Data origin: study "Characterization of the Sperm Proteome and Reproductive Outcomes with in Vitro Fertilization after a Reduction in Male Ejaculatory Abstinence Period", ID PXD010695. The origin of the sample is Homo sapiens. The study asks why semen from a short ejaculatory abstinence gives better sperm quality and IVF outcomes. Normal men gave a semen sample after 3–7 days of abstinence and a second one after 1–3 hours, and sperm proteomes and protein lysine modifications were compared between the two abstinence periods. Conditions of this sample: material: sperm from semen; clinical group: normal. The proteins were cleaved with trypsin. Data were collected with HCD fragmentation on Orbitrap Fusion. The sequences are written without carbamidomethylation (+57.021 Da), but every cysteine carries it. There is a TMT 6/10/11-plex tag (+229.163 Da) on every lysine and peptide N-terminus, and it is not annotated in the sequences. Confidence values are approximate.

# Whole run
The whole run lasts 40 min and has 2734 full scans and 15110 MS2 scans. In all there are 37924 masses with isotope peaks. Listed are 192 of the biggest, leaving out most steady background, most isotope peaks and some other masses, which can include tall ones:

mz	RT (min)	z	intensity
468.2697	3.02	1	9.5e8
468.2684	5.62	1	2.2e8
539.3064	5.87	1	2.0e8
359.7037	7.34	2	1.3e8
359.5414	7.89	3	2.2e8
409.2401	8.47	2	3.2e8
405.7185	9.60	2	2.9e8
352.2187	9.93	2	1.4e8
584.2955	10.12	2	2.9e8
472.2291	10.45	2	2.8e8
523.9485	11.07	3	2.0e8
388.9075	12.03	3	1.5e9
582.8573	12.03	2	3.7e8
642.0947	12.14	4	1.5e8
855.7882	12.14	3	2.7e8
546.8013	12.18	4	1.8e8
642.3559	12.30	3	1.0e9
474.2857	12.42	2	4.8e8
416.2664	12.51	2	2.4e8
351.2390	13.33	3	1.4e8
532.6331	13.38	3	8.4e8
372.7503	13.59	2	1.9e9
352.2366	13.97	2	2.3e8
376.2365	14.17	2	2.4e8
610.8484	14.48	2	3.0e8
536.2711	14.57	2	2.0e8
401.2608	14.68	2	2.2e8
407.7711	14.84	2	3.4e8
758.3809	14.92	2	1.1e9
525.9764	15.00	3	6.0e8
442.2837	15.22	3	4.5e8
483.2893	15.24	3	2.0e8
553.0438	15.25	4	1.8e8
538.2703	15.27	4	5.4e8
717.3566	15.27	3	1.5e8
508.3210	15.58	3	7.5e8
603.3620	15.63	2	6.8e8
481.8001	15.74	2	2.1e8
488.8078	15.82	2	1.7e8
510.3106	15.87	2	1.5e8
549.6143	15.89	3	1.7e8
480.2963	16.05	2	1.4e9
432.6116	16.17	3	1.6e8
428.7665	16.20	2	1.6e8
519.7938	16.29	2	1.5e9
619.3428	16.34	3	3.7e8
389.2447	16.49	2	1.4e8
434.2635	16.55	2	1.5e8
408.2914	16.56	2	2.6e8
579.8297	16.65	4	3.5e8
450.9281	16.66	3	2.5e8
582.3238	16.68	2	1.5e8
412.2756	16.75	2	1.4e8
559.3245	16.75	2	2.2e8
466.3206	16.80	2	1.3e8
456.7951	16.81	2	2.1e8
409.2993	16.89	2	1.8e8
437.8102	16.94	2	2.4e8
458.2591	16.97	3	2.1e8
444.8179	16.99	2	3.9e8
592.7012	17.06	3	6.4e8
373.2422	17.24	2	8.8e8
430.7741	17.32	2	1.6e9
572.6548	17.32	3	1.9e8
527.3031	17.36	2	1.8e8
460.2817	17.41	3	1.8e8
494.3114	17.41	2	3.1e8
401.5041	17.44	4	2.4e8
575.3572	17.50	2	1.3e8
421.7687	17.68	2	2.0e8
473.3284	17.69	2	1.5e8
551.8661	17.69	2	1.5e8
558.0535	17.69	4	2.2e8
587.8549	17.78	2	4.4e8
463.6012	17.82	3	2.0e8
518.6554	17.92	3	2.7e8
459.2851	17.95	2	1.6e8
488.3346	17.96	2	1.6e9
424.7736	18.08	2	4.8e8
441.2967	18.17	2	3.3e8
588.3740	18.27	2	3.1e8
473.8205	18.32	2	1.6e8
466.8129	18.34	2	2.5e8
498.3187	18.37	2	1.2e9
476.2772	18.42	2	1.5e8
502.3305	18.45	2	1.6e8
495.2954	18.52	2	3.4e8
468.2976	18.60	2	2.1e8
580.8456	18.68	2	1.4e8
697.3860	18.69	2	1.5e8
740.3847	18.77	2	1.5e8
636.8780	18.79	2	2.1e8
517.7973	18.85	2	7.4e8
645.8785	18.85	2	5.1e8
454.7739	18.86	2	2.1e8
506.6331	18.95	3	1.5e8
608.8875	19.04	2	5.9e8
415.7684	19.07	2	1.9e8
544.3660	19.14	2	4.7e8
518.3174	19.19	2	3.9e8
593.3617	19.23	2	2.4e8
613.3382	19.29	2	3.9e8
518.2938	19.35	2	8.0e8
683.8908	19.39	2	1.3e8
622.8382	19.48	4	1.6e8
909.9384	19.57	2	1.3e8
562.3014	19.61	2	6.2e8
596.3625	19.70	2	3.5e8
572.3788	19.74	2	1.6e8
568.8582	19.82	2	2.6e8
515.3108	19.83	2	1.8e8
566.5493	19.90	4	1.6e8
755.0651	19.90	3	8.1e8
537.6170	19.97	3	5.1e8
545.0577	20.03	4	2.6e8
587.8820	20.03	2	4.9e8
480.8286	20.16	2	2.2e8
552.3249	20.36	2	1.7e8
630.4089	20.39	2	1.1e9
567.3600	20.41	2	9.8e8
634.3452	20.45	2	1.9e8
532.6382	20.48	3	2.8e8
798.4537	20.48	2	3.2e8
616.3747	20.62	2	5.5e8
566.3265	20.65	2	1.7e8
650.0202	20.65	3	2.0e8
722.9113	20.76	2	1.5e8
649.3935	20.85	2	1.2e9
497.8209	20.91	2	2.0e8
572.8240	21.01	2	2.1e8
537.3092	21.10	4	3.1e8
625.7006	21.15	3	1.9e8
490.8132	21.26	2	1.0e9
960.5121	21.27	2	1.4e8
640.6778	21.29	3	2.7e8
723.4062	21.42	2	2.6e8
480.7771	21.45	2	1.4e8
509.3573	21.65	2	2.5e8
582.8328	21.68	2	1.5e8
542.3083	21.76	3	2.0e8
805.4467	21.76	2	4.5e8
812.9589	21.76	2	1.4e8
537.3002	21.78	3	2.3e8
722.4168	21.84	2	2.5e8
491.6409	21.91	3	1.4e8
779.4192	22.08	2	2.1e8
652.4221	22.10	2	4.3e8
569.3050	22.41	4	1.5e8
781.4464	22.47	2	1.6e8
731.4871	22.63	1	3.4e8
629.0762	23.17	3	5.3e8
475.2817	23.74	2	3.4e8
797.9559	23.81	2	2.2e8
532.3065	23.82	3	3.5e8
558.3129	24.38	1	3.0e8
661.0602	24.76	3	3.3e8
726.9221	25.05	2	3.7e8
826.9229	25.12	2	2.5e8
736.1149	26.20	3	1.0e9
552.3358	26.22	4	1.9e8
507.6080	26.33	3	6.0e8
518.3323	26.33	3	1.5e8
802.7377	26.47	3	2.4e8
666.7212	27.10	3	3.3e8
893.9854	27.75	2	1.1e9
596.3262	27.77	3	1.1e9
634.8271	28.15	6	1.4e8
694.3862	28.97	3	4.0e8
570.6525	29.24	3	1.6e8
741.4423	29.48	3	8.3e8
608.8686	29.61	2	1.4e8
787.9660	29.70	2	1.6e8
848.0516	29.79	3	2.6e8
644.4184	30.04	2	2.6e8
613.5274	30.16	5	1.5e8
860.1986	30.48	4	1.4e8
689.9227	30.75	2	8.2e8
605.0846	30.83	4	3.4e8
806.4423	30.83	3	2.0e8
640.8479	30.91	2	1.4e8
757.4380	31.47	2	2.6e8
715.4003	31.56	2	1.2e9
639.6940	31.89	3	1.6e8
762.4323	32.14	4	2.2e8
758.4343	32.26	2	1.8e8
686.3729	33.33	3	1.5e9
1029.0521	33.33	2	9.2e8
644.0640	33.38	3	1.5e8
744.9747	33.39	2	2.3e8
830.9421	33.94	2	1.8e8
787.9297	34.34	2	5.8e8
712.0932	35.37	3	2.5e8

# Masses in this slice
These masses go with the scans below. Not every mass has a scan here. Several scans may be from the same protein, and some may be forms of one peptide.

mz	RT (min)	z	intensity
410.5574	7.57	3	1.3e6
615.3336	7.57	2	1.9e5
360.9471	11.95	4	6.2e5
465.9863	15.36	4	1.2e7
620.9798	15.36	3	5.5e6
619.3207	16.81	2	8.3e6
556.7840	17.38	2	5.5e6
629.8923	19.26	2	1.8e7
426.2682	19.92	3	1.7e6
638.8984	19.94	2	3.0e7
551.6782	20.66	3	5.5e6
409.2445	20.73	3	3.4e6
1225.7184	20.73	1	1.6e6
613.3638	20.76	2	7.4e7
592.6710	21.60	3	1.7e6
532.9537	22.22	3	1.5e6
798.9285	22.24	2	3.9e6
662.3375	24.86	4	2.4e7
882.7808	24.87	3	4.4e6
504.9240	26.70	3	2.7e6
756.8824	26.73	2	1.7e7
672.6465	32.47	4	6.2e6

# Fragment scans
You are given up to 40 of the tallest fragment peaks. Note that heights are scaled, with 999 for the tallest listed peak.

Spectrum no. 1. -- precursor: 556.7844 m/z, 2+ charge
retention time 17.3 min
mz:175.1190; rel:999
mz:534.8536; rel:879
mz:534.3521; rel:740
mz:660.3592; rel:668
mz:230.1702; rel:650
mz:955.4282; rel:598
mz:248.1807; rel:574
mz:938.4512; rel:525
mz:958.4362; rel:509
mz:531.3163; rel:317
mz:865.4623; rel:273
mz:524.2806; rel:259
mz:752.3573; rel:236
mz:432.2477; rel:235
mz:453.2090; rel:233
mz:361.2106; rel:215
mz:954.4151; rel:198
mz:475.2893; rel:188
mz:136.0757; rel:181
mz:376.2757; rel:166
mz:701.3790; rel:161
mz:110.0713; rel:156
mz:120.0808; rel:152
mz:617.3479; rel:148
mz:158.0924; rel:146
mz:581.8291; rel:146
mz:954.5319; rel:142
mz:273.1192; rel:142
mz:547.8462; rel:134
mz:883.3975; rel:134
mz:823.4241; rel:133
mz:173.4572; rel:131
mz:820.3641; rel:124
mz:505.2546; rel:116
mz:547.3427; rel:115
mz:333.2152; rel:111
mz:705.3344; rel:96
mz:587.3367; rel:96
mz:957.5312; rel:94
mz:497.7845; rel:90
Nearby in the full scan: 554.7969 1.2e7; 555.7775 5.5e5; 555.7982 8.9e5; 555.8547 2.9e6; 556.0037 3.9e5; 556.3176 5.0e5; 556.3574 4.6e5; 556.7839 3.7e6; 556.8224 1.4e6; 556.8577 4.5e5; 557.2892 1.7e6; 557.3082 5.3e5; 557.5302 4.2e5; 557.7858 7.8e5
Call: MAVEYDR (confident)
From: Beta-1,3-N-acetylglucosaminyltransferase lunatic fringe (LFNG, Q8NES3)
What each peak is: 175.1190 y_1 +R | 453.2090 y_3 +YD | 752.3573 y_6 +AVE | 361.2106 b_1 +M | 432.2477 b_2 +A | 531.3163 b_3 +V | 660.3592 b_4 +E | 823.4241 b_5 +Y | 938.4512 b_6 +D | 158.0924 y_1-NH3 | 273.1192 y_2-NH3 | 333.2152 a_1 | 136.0757 immonium Y | 230.1702 intact tag

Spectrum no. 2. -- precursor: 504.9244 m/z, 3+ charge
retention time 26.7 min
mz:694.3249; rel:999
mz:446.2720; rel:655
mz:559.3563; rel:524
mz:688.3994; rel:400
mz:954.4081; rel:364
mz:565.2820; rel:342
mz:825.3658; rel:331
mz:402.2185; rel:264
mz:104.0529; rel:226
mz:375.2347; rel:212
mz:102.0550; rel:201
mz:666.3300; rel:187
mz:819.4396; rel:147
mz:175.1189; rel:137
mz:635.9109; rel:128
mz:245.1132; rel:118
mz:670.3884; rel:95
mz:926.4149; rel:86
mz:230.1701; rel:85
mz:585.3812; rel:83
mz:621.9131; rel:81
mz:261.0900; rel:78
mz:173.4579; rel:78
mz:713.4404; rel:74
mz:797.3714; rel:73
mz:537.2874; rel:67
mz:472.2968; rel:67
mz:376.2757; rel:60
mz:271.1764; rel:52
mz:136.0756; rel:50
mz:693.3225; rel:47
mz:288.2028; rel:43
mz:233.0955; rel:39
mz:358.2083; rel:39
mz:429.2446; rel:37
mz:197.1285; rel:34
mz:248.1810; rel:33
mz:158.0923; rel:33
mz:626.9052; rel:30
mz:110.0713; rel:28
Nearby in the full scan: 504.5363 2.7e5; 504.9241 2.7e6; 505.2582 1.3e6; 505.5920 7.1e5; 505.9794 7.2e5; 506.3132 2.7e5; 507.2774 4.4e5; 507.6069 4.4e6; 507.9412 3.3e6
Call: GDYEMEIASLR (confident)
From: Coiled-coil domain-containing protein 136 (CCDC136, Q96JN2)
What each peak is: 175.1189 y_1 +R | 288.2028 y_2 +L | 375.2347 y_3 +S | 446.2720 y_4 +A | 559.3563 y_5 +I | 688.3994 y_6 +E | 819.4396 y_7 +M | 402.2185 b_2 +GD | 565.2820 b_3 +Y | 694.3249 b_4 +E | 825.3658 b_5 +M | 954.4081 b_6 +E | 158.0923 y_1-NH3 | 271.1764 y_2-NH3 | 358.2083 y_3-NH3 | 429.2446 y_4-NH3 | 670.3884 y_6-H2O | 537.2874 a_3 | 666.3300 a_4 | 797.3714 a_5 | 926.4149 a_6 | 233.0955 internal-EM-CO | 261.0900 internal-EM | 102.0550 immonium E | 104.0529 immonium M | 136.0756 immonium Y | 230.1701 intact tag

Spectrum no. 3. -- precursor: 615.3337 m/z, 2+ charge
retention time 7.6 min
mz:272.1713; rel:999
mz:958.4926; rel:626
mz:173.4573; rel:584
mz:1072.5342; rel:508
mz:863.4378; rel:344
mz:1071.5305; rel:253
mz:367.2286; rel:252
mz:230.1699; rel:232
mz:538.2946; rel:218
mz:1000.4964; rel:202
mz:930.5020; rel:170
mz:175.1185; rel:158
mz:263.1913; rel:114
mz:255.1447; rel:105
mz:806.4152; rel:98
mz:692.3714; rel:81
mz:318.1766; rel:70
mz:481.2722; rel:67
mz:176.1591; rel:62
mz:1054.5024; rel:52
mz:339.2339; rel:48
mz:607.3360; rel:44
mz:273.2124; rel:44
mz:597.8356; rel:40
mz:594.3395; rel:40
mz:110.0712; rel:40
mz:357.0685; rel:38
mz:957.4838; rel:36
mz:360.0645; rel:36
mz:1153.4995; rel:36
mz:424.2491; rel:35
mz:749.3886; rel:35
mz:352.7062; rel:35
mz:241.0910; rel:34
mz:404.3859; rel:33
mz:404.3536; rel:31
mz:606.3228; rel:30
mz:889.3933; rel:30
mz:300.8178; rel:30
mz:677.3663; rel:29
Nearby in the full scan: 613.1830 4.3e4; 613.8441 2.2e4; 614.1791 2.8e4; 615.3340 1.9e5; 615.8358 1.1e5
Call: HGGGPPPEPR (confident)
From: Cdc42 effector protein 5 (CDC42EP5, Q6NZY7)
What each peak is: 175.1185 y_1 +R | 272.1713 y_2 +P | 692.3714 y_6 | 749.3886 y_7 +G | 806.4152 y_8 +G | 863.4378 y_9 +G | 367.2286 b_1 +H | 424.2491 b_2 +G | 481.2722 b_3 +G | 538.2946 b_4 +G | 318.1766 b_5++ +P | 958.4926 b_8 +PPE | 255.1447 y_2-NH3 | 339.2339 a_1 | 930.5020 a_8 | 606.3228 precursor-H2O++ | 110.0712 immonium H | 230.1699 intact tag

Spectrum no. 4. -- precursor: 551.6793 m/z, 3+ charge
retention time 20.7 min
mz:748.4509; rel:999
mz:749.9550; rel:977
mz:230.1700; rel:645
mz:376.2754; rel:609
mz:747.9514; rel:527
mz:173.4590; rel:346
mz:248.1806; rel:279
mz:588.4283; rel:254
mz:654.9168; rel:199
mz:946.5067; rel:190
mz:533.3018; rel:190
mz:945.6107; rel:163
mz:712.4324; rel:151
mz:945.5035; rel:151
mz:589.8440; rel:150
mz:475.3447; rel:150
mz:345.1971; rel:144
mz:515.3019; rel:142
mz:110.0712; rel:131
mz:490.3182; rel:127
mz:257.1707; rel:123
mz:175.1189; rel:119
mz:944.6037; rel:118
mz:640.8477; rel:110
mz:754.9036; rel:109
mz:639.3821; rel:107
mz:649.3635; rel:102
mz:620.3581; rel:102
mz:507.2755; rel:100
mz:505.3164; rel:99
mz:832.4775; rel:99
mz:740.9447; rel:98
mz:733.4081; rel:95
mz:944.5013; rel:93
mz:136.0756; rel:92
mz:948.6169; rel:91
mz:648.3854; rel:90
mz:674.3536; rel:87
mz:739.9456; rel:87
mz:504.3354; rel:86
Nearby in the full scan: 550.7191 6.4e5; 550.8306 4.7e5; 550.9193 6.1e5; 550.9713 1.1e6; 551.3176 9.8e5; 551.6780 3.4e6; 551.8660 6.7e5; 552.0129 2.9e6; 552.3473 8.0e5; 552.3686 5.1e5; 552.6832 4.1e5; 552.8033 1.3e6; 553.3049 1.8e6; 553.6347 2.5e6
Call: DAKYELVK (confident)
From: 26S proteasome non-ATPase regulatory subunit 5 (PSMD5, Q16401)
What each peak is: 376.2754 y_1 +K | 475.3447 y_2 +V | 588.4283 y_3 +L | 654.9168 y_7++ | 345.1971 b_1 +D | 533.3018 b_5++ | 589.8440 b_6++ +L | 639.3821 b_7++ +V | 136.0756 immonium Y | 230.1700 intact tag

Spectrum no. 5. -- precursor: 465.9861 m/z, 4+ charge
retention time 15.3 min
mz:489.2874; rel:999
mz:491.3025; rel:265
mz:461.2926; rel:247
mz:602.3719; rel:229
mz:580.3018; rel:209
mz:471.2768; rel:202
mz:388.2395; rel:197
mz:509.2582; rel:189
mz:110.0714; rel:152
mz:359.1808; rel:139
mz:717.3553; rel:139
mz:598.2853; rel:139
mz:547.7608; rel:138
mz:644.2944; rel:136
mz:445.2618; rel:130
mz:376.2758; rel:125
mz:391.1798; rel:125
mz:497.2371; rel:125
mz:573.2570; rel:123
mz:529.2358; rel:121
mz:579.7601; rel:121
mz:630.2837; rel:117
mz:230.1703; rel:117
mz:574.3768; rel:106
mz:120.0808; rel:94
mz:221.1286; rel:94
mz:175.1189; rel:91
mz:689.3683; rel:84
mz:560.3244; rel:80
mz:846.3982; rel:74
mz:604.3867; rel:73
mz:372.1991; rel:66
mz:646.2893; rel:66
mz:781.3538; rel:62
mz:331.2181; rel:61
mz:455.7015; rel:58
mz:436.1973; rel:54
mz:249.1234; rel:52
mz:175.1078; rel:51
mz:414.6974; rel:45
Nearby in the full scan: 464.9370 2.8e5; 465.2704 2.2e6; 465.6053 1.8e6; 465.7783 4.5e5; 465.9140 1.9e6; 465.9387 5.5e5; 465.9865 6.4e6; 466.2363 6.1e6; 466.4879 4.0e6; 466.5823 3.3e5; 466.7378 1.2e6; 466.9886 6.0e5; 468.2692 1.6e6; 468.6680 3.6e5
Call: TGTITTFEHAHNM(+15.99)R (confident)
From: Elongation factor 2 (EEF2, P13639)
What each peak is: 175.1189 y_1 +R | 436.1973 y_3 +NM(+15.99) | 573.2570 y_4 +H | 644.2944 y_5 +A | 781.3538 y_6 +H | 391.1798 y_6++ | 455.7015 y_7++ +E | 529.2358 y_8++ +F | 579.7601 y_9++ +T | 630.2837 y_10++ +T | 331.2181 b_1 +T | 388.2395 b_2 +G | 489.2874 b_3 +T | 602.3719 b_4 +I | 372.1991 y_3-CH4SO | 509.2582 y_4-CH4SO | 717.3553 y_6-CH4SO | 359.1808 y_6-CH4SO++ | 846.3982 y_7-CH4SO | 497.2371 y_8-CH4SO++ | 547.7608 y_9-CH4SO++ | 598.2853 y_10-CH4SO++ | 471.2768 b_3-H2O | 461.2926 a_3 | 574.3768 a_4 | 221.1286 internal-TF-CO | 249.1234 internal-TF | 110.0714 immonium H | 120.0808 immonium F | 230.1703 intact tag

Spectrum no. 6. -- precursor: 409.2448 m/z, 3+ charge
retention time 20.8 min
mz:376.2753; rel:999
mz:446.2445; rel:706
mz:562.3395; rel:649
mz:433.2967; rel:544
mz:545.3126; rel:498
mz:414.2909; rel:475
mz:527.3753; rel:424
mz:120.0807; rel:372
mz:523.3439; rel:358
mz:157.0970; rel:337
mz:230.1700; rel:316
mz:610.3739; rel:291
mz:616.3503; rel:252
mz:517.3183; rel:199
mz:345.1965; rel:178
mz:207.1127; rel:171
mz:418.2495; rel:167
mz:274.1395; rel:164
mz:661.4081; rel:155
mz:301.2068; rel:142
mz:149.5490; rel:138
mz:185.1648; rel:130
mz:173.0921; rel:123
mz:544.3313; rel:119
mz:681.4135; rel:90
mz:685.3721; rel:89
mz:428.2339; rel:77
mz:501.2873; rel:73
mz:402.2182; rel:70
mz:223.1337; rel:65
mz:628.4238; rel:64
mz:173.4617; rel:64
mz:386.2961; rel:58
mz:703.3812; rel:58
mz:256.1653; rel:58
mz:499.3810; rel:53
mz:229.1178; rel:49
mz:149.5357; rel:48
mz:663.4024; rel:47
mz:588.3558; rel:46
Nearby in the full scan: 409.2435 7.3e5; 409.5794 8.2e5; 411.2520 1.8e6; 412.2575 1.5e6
Call: DTVASFK (confident)
From: Coiled-coil domain-containing protein 136 (CCDC136, Q96JN2)
What each peak is: 376.2753 y_1 +K | 523.3439 y_2 +F | 610.3739 y_3 +S | 681.4135 y_4 +A | 345.1965 b_1 +D | 446.2445 b_2 +T | 545.3126 b_3 +V | 616.3503 b_4 +A | 703.3812 b_5 +S | 663.4024 y_4-H2O | 428.2339 b_2-H2O | 685.3721 b_5-H2O | 418.2495 a_2 | 517.3183 a_3 | 588.3558 a_4 | 120.0807 immonium F | 230.1700 intact tag

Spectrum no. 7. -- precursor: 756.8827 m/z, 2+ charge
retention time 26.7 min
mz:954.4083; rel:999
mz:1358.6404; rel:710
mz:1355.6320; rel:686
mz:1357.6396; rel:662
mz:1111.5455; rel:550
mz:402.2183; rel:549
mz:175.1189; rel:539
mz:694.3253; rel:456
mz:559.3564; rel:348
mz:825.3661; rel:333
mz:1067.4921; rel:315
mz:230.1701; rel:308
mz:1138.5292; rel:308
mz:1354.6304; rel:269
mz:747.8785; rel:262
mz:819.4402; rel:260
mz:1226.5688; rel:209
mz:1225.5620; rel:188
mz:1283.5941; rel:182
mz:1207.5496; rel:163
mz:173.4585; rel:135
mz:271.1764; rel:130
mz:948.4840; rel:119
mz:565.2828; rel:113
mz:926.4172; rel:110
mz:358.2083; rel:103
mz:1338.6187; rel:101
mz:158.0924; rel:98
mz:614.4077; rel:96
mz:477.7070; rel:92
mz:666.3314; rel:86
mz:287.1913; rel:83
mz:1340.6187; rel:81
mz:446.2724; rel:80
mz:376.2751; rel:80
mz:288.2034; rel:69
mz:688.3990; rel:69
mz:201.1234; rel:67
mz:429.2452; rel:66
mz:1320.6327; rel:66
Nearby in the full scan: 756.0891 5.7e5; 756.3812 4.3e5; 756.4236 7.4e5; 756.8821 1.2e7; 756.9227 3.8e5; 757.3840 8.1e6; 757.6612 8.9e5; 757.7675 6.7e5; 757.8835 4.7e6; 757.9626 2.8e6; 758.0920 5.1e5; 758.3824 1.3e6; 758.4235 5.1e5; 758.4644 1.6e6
Same neutral mass as scan 2, at another charge and at about the same time. The peaks in common include scan 2's b_5, b_6, y_1, y_2, y_4, y_5, y_6 and y_7.
Call: GDYEMEIASLR (confident)
From: Coiled-coil domain-containing protein 136 (CCDC136, Q96JN2)
What each peak is: 175.1189 y_1 +R | 288.2034 y_2 +L | 446.2724 y_4 +AS | 559.3564 y_5 +I | 688.3990 y_6 +E | 819.4402 y_7 +M | 948.4840 y_8 +E | 1111.5455 y_9 +Y | 1226.5688 y_10 +D | 287.1913 b_1 +G | 402.2183 b_2 +D | 565.2828 b_3 +Y | 694.3253 b_4 +E | 825.3661 b_5 +M | 954.4083 b_6 +E | 1067.4921 b_7 +I | 1138.5292 b_8 +A | 1225.5620 b_9 +S | 158.0924 y_1-NH3 | 271.1764 y_2-NH3 | 358.2083 y_3-NH3 | 429.2452 y_4-NH3 | 1207.5496 b_9-H2O | 1320.6327 b_10-H2O | 666.3314 a_4 | 926.4172 a_6 | 747.8785 precursor-H2O++ | 201.1234 internal-SL | 230.1701 intact tag

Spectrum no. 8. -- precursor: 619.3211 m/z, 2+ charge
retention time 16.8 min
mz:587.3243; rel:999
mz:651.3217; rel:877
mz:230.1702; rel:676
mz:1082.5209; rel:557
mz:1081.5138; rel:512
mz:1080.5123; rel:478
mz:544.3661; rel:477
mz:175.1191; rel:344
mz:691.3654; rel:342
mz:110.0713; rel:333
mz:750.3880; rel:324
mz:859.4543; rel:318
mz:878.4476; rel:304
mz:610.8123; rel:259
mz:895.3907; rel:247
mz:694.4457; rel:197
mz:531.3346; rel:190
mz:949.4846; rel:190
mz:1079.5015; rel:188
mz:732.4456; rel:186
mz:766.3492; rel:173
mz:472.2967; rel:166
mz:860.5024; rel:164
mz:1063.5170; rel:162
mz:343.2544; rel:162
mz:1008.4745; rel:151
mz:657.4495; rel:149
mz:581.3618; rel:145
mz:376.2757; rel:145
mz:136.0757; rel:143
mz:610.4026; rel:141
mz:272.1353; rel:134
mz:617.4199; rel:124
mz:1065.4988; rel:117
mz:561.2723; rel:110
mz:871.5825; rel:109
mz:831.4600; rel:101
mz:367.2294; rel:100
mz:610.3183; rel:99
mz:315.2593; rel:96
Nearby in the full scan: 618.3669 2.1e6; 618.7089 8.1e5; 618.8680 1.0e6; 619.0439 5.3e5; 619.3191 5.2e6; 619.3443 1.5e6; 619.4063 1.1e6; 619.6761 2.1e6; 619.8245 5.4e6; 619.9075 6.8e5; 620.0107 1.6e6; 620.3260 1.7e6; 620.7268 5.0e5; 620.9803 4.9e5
Call: LEDYQANR (confident)
From: Nuclear pore complex protein Nup98-Nup96 (NUP98, P52948)
What each peak is: 175.1191 y_1 +R | 651.3217 y_5 | 766.3492 y_6 +D | 895.3907 y_7 +E | 343.2544 b_1 +L | 472.2967 b_2 +E | 587.3243 b_3 +D | 750.3880 b_4 +Y | 878.4476 b_5 +Q | 949.4846 b_6 +A | 1063.5170 b_7 +N | 272.1353 y_2-NH3 | 315.2593 a_1 | 610.3183 precursor-H2O++ | 610.8123 precursor-NH3++ | 136.0757 immonium Y | 230.1702 intact tag

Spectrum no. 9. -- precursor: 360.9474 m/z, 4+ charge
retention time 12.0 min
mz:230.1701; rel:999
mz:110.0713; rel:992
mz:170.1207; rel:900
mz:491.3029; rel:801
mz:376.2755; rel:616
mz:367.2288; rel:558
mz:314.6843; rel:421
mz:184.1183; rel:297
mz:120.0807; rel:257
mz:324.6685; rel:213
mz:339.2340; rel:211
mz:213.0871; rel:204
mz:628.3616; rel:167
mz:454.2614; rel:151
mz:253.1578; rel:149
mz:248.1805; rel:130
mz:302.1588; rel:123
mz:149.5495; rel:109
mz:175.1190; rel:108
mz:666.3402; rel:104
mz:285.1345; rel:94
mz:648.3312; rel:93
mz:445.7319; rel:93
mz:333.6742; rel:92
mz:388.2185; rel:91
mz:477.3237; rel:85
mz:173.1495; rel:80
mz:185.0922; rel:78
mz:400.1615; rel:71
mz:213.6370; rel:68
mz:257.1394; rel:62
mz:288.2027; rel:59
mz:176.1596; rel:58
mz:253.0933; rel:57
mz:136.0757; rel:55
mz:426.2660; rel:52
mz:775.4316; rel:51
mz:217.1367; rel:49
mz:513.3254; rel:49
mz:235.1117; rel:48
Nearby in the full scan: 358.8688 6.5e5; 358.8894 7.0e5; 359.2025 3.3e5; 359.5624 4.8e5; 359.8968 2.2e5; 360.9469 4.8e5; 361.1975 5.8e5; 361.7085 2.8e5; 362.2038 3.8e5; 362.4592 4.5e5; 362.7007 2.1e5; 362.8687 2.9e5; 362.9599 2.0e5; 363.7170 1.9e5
Call: HSPDFHDK (confident)
From: Cytochrome c oxidase subunit 7B2, mitochondrial (COX7B2, Q8TF08)
What each peak is: 376.2755 y_1 +K | 491.3029 y_2 +D | 628.3616 y_3 +H | 314.6843 y_3++ | 775.4316 y_4 +F | 388.2185 y_4++ | 445.7319 y_5++ +D | 367.2288 b_1 +H | 184.1183 b_1++ | 454.2614 b_2 +S | 666.3402 b_4 +PD | 333.6742 b_4++ | 648.3312 b_4-H2O | 324.6685 b_4-H2O++ | 339.2340 a_1 | 426.2660 a_2 | 185.0922 internal-SP | 213.0871 internal-PD | 253.0933 internal-HD | 257.1394 internal-FH-CO | 285.1345 internal-FH | 400.1615 internal-DFH | 110.0713 immonium H | 120.0807 immonium F | 230.1701 intact tag

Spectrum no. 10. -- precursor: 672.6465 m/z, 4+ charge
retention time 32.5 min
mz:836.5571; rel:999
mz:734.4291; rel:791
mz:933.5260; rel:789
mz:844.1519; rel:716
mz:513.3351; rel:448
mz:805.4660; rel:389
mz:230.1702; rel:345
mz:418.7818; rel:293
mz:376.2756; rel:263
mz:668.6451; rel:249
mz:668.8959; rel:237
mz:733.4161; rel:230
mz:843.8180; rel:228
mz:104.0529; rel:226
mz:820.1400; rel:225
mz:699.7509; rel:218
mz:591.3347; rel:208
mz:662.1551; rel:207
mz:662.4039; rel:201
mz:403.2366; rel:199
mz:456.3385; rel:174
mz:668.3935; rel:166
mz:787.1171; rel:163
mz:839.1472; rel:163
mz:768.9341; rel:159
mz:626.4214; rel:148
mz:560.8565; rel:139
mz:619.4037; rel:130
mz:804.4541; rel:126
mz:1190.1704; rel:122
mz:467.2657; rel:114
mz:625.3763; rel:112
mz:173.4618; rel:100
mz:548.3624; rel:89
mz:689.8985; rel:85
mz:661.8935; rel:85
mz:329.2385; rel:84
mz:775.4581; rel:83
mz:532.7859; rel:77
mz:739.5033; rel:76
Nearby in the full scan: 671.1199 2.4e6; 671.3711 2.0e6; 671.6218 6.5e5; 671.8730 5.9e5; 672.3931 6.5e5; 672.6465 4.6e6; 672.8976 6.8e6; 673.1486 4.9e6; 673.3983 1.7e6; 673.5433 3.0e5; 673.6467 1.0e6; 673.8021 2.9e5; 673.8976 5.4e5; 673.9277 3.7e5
Call: VFDAIMNFKKEETAK (probable)
From: Elongation factor 2 (EEF2, P13639)
What each peak is: 376.2756 y_1 +K | 548.3624 y_3 +TA | 699.7509 y_12+++ | 787.1171 y_14+++ +FD | 329.2385 b_1 +V | 591.3347 b_3 +FD | 775.4581 b_5 +AI | 668.3935 precursor-NH3++++ | 104.0529 immonium M | 230.1702 intact tag | 668.6451 precursor-NH3++++ isotope | 668.8959 precursor-NH3++++ 2nd isotope

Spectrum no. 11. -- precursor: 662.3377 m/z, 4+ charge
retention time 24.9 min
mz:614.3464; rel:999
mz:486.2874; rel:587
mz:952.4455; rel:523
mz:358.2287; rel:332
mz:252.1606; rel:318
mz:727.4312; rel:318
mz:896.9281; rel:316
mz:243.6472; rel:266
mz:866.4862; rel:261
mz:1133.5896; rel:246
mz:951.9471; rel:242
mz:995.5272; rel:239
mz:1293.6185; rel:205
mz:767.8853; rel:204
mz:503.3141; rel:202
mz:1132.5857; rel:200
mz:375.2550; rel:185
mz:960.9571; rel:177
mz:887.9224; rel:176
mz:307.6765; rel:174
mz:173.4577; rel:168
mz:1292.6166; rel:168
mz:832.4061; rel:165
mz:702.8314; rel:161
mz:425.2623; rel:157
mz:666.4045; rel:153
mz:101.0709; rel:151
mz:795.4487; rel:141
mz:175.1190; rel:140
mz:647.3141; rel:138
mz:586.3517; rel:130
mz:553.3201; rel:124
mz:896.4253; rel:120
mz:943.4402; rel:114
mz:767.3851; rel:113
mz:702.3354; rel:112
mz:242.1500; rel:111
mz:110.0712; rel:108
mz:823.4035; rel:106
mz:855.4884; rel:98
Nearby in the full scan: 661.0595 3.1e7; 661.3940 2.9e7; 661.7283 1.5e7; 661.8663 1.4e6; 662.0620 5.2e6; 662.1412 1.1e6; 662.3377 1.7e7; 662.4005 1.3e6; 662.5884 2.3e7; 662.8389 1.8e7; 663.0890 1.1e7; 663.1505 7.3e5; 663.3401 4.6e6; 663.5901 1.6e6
Call: QQQLQEELQCHEAELQHLR (confident)
From: Coiled-coil domain-containing protein 136 (CCDC136, Q96JN2)
What each peak is: 175.1190 y_1 +R | 425.2623 y_3 +HL | 553.3201 y_4 +Q | 666.4045 y_5 +L | 795.4487 y_6 +E | 866.4862 y_7 +A | 995.5272 y_8 +E | 1132.5857 y_9 +H | 1292.6166 y_10 +C | 767.3851 y_12++ +LQ | 896.4253 y_14++ +EE | 358.2287 b_1 +Q | 486.2874 b_2 +Q | 614.3464 b_3 +Q | 727.4312 b_4 +L | 855.4884 b_5 +Q | 951.9471 y_15-NH3++ | 586.3517 a_3 | 242.1500 internal-QL | 101.0709 immonium Q | 110.0712 immonium H | 767.8853 y_12++ isotope | 952.4455 y_15-NH3++ isotope | 1133.5896 y_9 isotope | 1293.6185 y_10 isotope

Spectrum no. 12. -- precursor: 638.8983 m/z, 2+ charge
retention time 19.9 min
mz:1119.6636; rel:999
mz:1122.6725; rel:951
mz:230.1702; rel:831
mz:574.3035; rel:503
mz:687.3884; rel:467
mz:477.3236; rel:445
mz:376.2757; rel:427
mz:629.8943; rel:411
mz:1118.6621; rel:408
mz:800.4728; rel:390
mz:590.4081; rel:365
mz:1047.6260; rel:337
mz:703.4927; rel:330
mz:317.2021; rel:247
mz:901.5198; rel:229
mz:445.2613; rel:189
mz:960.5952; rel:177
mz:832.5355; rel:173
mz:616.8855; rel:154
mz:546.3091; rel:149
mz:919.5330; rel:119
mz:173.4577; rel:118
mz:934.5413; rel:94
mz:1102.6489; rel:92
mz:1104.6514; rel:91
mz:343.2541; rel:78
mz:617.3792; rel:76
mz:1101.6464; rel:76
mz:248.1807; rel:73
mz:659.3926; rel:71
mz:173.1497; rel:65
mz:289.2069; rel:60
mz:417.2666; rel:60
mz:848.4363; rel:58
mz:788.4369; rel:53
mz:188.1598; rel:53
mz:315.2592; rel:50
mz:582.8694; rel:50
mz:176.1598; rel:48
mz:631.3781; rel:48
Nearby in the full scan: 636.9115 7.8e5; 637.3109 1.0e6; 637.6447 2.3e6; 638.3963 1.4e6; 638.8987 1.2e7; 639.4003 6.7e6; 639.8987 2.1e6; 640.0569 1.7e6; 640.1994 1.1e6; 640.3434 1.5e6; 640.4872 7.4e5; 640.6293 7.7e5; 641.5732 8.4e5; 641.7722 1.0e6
Call: SQELLTK (confident)
From: Coiled-coil domain-containing protein 136 (CCDC136, Q96JN2)
What each peak is: 376.2757 y_1 +K | 477.3236 y_2 +T | 590.4081 y_3 +L | 703.4927 y_4 +L | 832.5355 y_5 +E | 960.5952 y_6 +Q | 317.2021 b_1 +S | 445.2613 b_2 +Q | 574.3035 b_3 +E | 687.3884 b_4 +L | 800.4728 b_5 +L | 901.5198 b_6 +T | 289.2069 a_1 | 417.2666 a_2 | 546.3091 a_3 | 659.3926 a_4 | 629.8943 precursor-H2O++ | 230.1702 intact tag

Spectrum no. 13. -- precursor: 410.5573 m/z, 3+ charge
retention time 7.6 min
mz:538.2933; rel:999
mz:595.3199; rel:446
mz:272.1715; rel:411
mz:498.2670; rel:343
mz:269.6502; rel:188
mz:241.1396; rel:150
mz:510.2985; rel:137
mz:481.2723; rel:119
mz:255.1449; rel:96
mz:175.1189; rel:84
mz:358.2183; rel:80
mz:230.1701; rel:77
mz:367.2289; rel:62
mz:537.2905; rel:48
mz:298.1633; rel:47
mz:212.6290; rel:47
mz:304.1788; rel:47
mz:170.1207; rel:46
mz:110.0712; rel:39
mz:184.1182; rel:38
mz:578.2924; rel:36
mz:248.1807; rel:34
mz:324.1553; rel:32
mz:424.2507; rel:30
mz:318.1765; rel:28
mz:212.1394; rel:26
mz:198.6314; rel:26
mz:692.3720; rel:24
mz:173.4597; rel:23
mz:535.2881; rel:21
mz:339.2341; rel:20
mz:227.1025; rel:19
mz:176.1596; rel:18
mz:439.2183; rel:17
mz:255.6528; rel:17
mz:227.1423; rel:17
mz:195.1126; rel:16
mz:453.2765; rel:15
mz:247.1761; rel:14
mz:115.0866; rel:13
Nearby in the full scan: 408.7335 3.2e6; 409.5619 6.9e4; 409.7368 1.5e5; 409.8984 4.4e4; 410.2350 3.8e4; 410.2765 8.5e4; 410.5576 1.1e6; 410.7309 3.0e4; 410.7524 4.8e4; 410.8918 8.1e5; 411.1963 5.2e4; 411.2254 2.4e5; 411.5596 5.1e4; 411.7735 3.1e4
Same neutral mass as scan 3, in a different charge state and at about the same time. The peaks in common include scan 3's b_1, b_2, b_3, b_4, b_5++, y_1, y_2 and y_6.
Call: HGGGPPPEPR (confident)
From: Cdc42 effector protein 5 (CDC42EP5, Q6NZY7)
What each peak is: 175.1189 y_1 +R | 272.1715 y_2 +P | 498.2670 y_4 +PE | 595.3199 y_5 +P | 298.1633 y_5++ | 692.3720 y_6 +P | 367.2289 b_1 +H | 184.1182 b_1++ | 424.2507 b_2 +G | 212.6290 b_2++ | 481.2723 b_3 +G | 241.1396 b_3++ | 538.2933 b_4 +G | 269.6502 b_4++ | 318.1765 b_5++ +P | 255.1449 y_2-NH3 | 578.2924 y_5-NH3 | 339.2341 a_1 | 453.2765 a_3 | 510.2985 a_4 | 195.1126 internal-PP | 227.1025 internal-PE | 324.1553 internal-PPE | 110.0712 immonium H | 230.1701 intact tag

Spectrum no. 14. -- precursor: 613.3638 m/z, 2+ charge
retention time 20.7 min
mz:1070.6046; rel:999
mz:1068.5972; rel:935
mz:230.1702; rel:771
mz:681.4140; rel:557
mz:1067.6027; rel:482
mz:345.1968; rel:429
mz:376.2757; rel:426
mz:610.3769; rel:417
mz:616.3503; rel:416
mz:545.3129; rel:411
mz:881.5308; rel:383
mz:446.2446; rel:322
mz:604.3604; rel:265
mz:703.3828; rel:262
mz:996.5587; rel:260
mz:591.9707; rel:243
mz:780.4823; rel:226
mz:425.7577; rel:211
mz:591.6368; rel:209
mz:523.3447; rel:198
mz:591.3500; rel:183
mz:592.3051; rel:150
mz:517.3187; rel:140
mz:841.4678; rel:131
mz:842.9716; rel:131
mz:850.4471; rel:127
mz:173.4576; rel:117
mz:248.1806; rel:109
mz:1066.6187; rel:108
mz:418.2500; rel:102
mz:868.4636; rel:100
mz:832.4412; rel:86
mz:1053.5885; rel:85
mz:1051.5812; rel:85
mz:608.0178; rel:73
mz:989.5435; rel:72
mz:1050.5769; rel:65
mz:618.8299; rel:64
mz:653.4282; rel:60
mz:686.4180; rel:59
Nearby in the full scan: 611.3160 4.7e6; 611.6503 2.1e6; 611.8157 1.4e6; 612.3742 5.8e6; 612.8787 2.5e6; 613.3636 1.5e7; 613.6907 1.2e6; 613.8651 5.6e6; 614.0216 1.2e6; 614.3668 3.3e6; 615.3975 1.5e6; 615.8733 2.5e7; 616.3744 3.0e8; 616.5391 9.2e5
The same neutral mass as scan 6, at another charge and at about the same time. The peaks in common include that scan's b_2, b_3, b_4, b_5, y_1, y_2, y_3 and y_4.
Call: DTVASFK (confident)
From: Coiled-coil domain-containing protein 136 (CCDC136, Q96JN2)
What each peak is: 376.2757 y_1 +K | 523.3447 y_2 +F | 610.3769 y_3 +S | 681.4140 y_4 +A | 780.4823 y_5 +V | 881.5308 y_6 +T | 345.1968 b_1 +D | 446.2446 b_2 +T | 545.3129 b_3 +V | 616.3503 b_4 +A | 703.3828 b_5 +S | 850.4471 b_6 +F | 832.4412 b_6-H2O | 418.2500 a_2 | 517.3187 a_3 | 604.3604 precursor-H2O++ | 230.1702 intact tag

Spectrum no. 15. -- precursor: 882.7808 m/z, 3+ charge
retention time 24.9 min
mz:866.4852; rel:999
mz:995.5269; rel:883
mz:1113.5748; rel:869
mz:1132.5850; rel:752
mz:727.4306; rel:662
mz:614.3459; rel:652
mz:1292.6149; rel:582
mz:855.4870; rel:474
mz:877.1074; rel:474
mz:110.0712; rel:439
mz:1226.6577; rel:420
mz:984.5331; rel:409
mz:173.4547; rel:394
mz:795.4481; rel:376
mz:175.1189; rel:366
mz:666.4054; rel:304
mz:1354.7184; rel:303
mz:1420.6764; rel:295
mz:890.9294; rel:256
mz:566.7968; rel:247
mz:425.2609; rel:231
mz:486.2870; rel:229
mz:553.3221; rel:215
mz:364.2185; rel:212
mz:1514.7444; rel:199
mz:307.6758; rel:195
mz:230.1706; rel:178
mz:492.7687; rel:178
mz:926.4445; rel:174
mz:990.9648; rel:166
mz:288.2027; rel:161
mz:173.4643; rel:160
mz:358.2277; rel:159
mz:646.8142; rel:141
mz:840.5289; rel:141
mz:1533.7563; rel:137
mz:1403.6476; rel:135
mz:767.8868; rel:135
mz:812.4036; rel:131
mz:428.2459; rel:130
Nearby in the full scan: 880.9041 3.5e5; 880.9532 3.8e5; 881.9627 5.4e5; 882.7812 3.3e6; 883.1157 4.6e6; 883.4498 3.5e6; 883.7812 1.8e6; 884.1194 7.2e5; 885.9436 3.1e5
Same neutral mass as scan 11, in a different charge state and at about the same time. The peaks in common include scan 11's y_3, y_4, y_5, y_6, y_7, y_8, y_9 and y_10.
Call: QQQLQEELQCHEAELQHLR (confident)
From: Coiled-coil domain-containing protein 136 (CCDC136, Q96JN2)
What each peak is: 175.1189 y_1 +R | 288.2027 y_2 +L | 425.2609 y_3 +H | 553.3221 y_4 +Q | 666.4054 y_5 +L | 795.4481 y_6 +E | 866.4852 y_7 +A | 995.5269 y_8 +E | 1132.5850 y_9 +H | 566.7968 y_9++ | 1292.6149 y_10 +C | 646.8142 y_10++ | 1420.6764 y_11 +Q | 1533.7563 y_12 +L | 358.2277 b_1 +Q | 486.2870 b_2 +Q | 614.3459 b_3 +Q | 727.4306 b_4 +L | 855.4870 b_5 +Q | 984.5331 b_6 +E | 1113.5748 b_7 +E | 1226.6577 b_8 +L | 1354.7184 b_9 +Q | 1514.7444 b_10 +C | 890.9294 b_12++ +HE | 926.4445 b_13++ +A | 990.9648 b_14++ +E | 1403.6476 y_11-NH3 | 877.1074 precursor-NH3+++ | 110.0712 immonium H | 230.1706 intact tag

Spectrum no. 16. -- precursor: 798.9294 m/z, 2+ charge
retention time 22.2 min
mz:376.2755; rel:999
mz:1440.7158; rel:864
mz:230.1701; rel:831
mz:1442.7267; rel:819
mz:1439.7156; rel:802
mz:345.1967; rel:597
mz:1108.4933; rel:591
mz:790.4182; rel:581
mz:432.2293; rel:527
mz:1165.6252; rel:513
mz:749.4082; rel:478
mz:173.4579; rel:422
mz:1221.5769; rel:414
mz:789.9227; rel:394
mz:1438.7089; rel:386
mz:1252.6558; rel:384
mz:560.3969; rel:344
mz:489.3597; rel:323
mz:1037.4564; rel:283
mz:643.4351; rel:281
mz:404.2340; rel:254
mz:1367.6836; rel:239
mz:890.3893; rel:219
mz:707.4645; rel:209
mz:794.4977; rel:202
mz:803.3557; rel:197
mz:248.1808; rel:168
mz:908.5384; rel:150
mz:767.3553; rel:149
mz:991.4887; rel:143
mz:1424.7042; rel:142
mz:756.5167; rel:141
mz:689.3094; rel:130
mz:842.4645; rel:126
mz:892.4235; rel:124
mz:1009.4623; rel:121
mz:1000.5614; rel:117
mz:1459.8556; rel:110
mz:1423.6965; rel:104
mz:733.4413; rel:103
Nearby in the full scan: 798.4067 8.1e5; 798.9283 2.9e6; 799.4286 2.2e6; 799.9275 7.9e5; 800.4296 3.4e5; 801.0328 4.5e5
Call: DSPCNSFAIK (confident)
From: Androglobin (ADGB, Q8N7X0)
What each peak is: 376.2755 y_1 +K | 489.3597 y_2 +I | 560.3969 y_3 +A | 707.4645 y_4 +F | 794.4977 y_5 +S | 908.5384 y_6 +N | 1165.6252 y_8 +PC | 1252.6558 y_9 +S | 345.1967 b_1 +D | 432.2293 b_2 +S | 689.3094 b_4 +PC | 803.3557 b_5 +N | 890.3893 b_6 +S | 1037.4564 b_7 +F | 1108.4933 b_8 +A | 1221.5769 b_9 +I | 404.2340 a_2 | 1009.4623 a_7 | 789.9227 precursor-H2O++ | 790.4182 precursor-NH3++ | 230.1701 intact tag

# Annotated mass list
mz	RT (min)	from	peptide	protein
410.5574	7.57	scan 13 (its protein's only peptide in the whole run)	HGGGPPPEPR	CDC42EP5 (rests on one peptide)
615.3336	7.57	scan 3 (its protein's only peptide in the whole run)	HGGGPPPEPR	CDC42EP5 (rests on one peptide)
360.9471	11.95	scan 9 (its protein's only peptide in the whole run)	HSPDFHDK	COX7B2 (rests on one peptide)
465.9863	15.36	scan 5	TGTITTFEHAHNM(+15.99)R	EEF2
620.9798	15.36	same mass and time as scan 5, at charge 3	TGTITTFEHAHNM(+15.99)R	EEF2
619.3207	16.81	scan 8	LEDYQANR	NUP98
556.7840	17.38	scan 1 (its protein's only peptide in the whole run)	MAVEYDR	LFNG (rests on one peptide)
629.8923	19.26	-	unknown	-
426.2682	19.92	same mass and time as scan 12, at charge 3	SQELLTK	CCDC136
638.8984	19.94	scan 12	SQELLTK	CCDC136
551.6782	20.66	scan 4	DAKYELVK	PSMD5
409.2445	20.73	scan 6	DTVASFK	CCDC136
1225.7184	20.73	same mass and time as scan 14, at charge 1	DTVASFK	CCDC136
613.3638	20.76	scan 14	DTVASFK	CCDC136
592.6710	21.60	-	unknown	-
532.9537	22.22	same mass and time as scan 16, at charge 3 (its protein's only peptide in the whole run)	DSPCNSFAIK	ADGB (rests on one peptide)
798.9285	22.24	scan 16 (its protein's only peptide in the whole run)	DSPCNSFAIK	ADGB (rests on one peptide)
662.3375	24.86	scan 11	QQQLQEELQCHEAELQHLR	CCDC136
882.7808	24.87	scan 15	QQQLQEELQCHEAELQHLR	CCDC136
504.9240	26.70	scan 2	GDYEMEIASLR	CCDC136
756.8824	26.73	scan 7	GDYEMEIASLR	CCDC136
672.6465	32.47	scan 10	VFDAIMNFKKEETAK	EEF2

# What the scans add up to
- Scans 2, 6, 7, 11, 12, 14 and 15: 4 peptides of Coiled-coil domain-containing protein 136 (CCDC136, Q96JN2). These scans cover residues 190-200, 443-468 and 601-607 of its 1154 residues.
- Scans 5 and 10: 2 peptides of Elongation factor 2 (EEF2, P13639). These scans cover residues 300-314 and 482-495 of its 858 residues.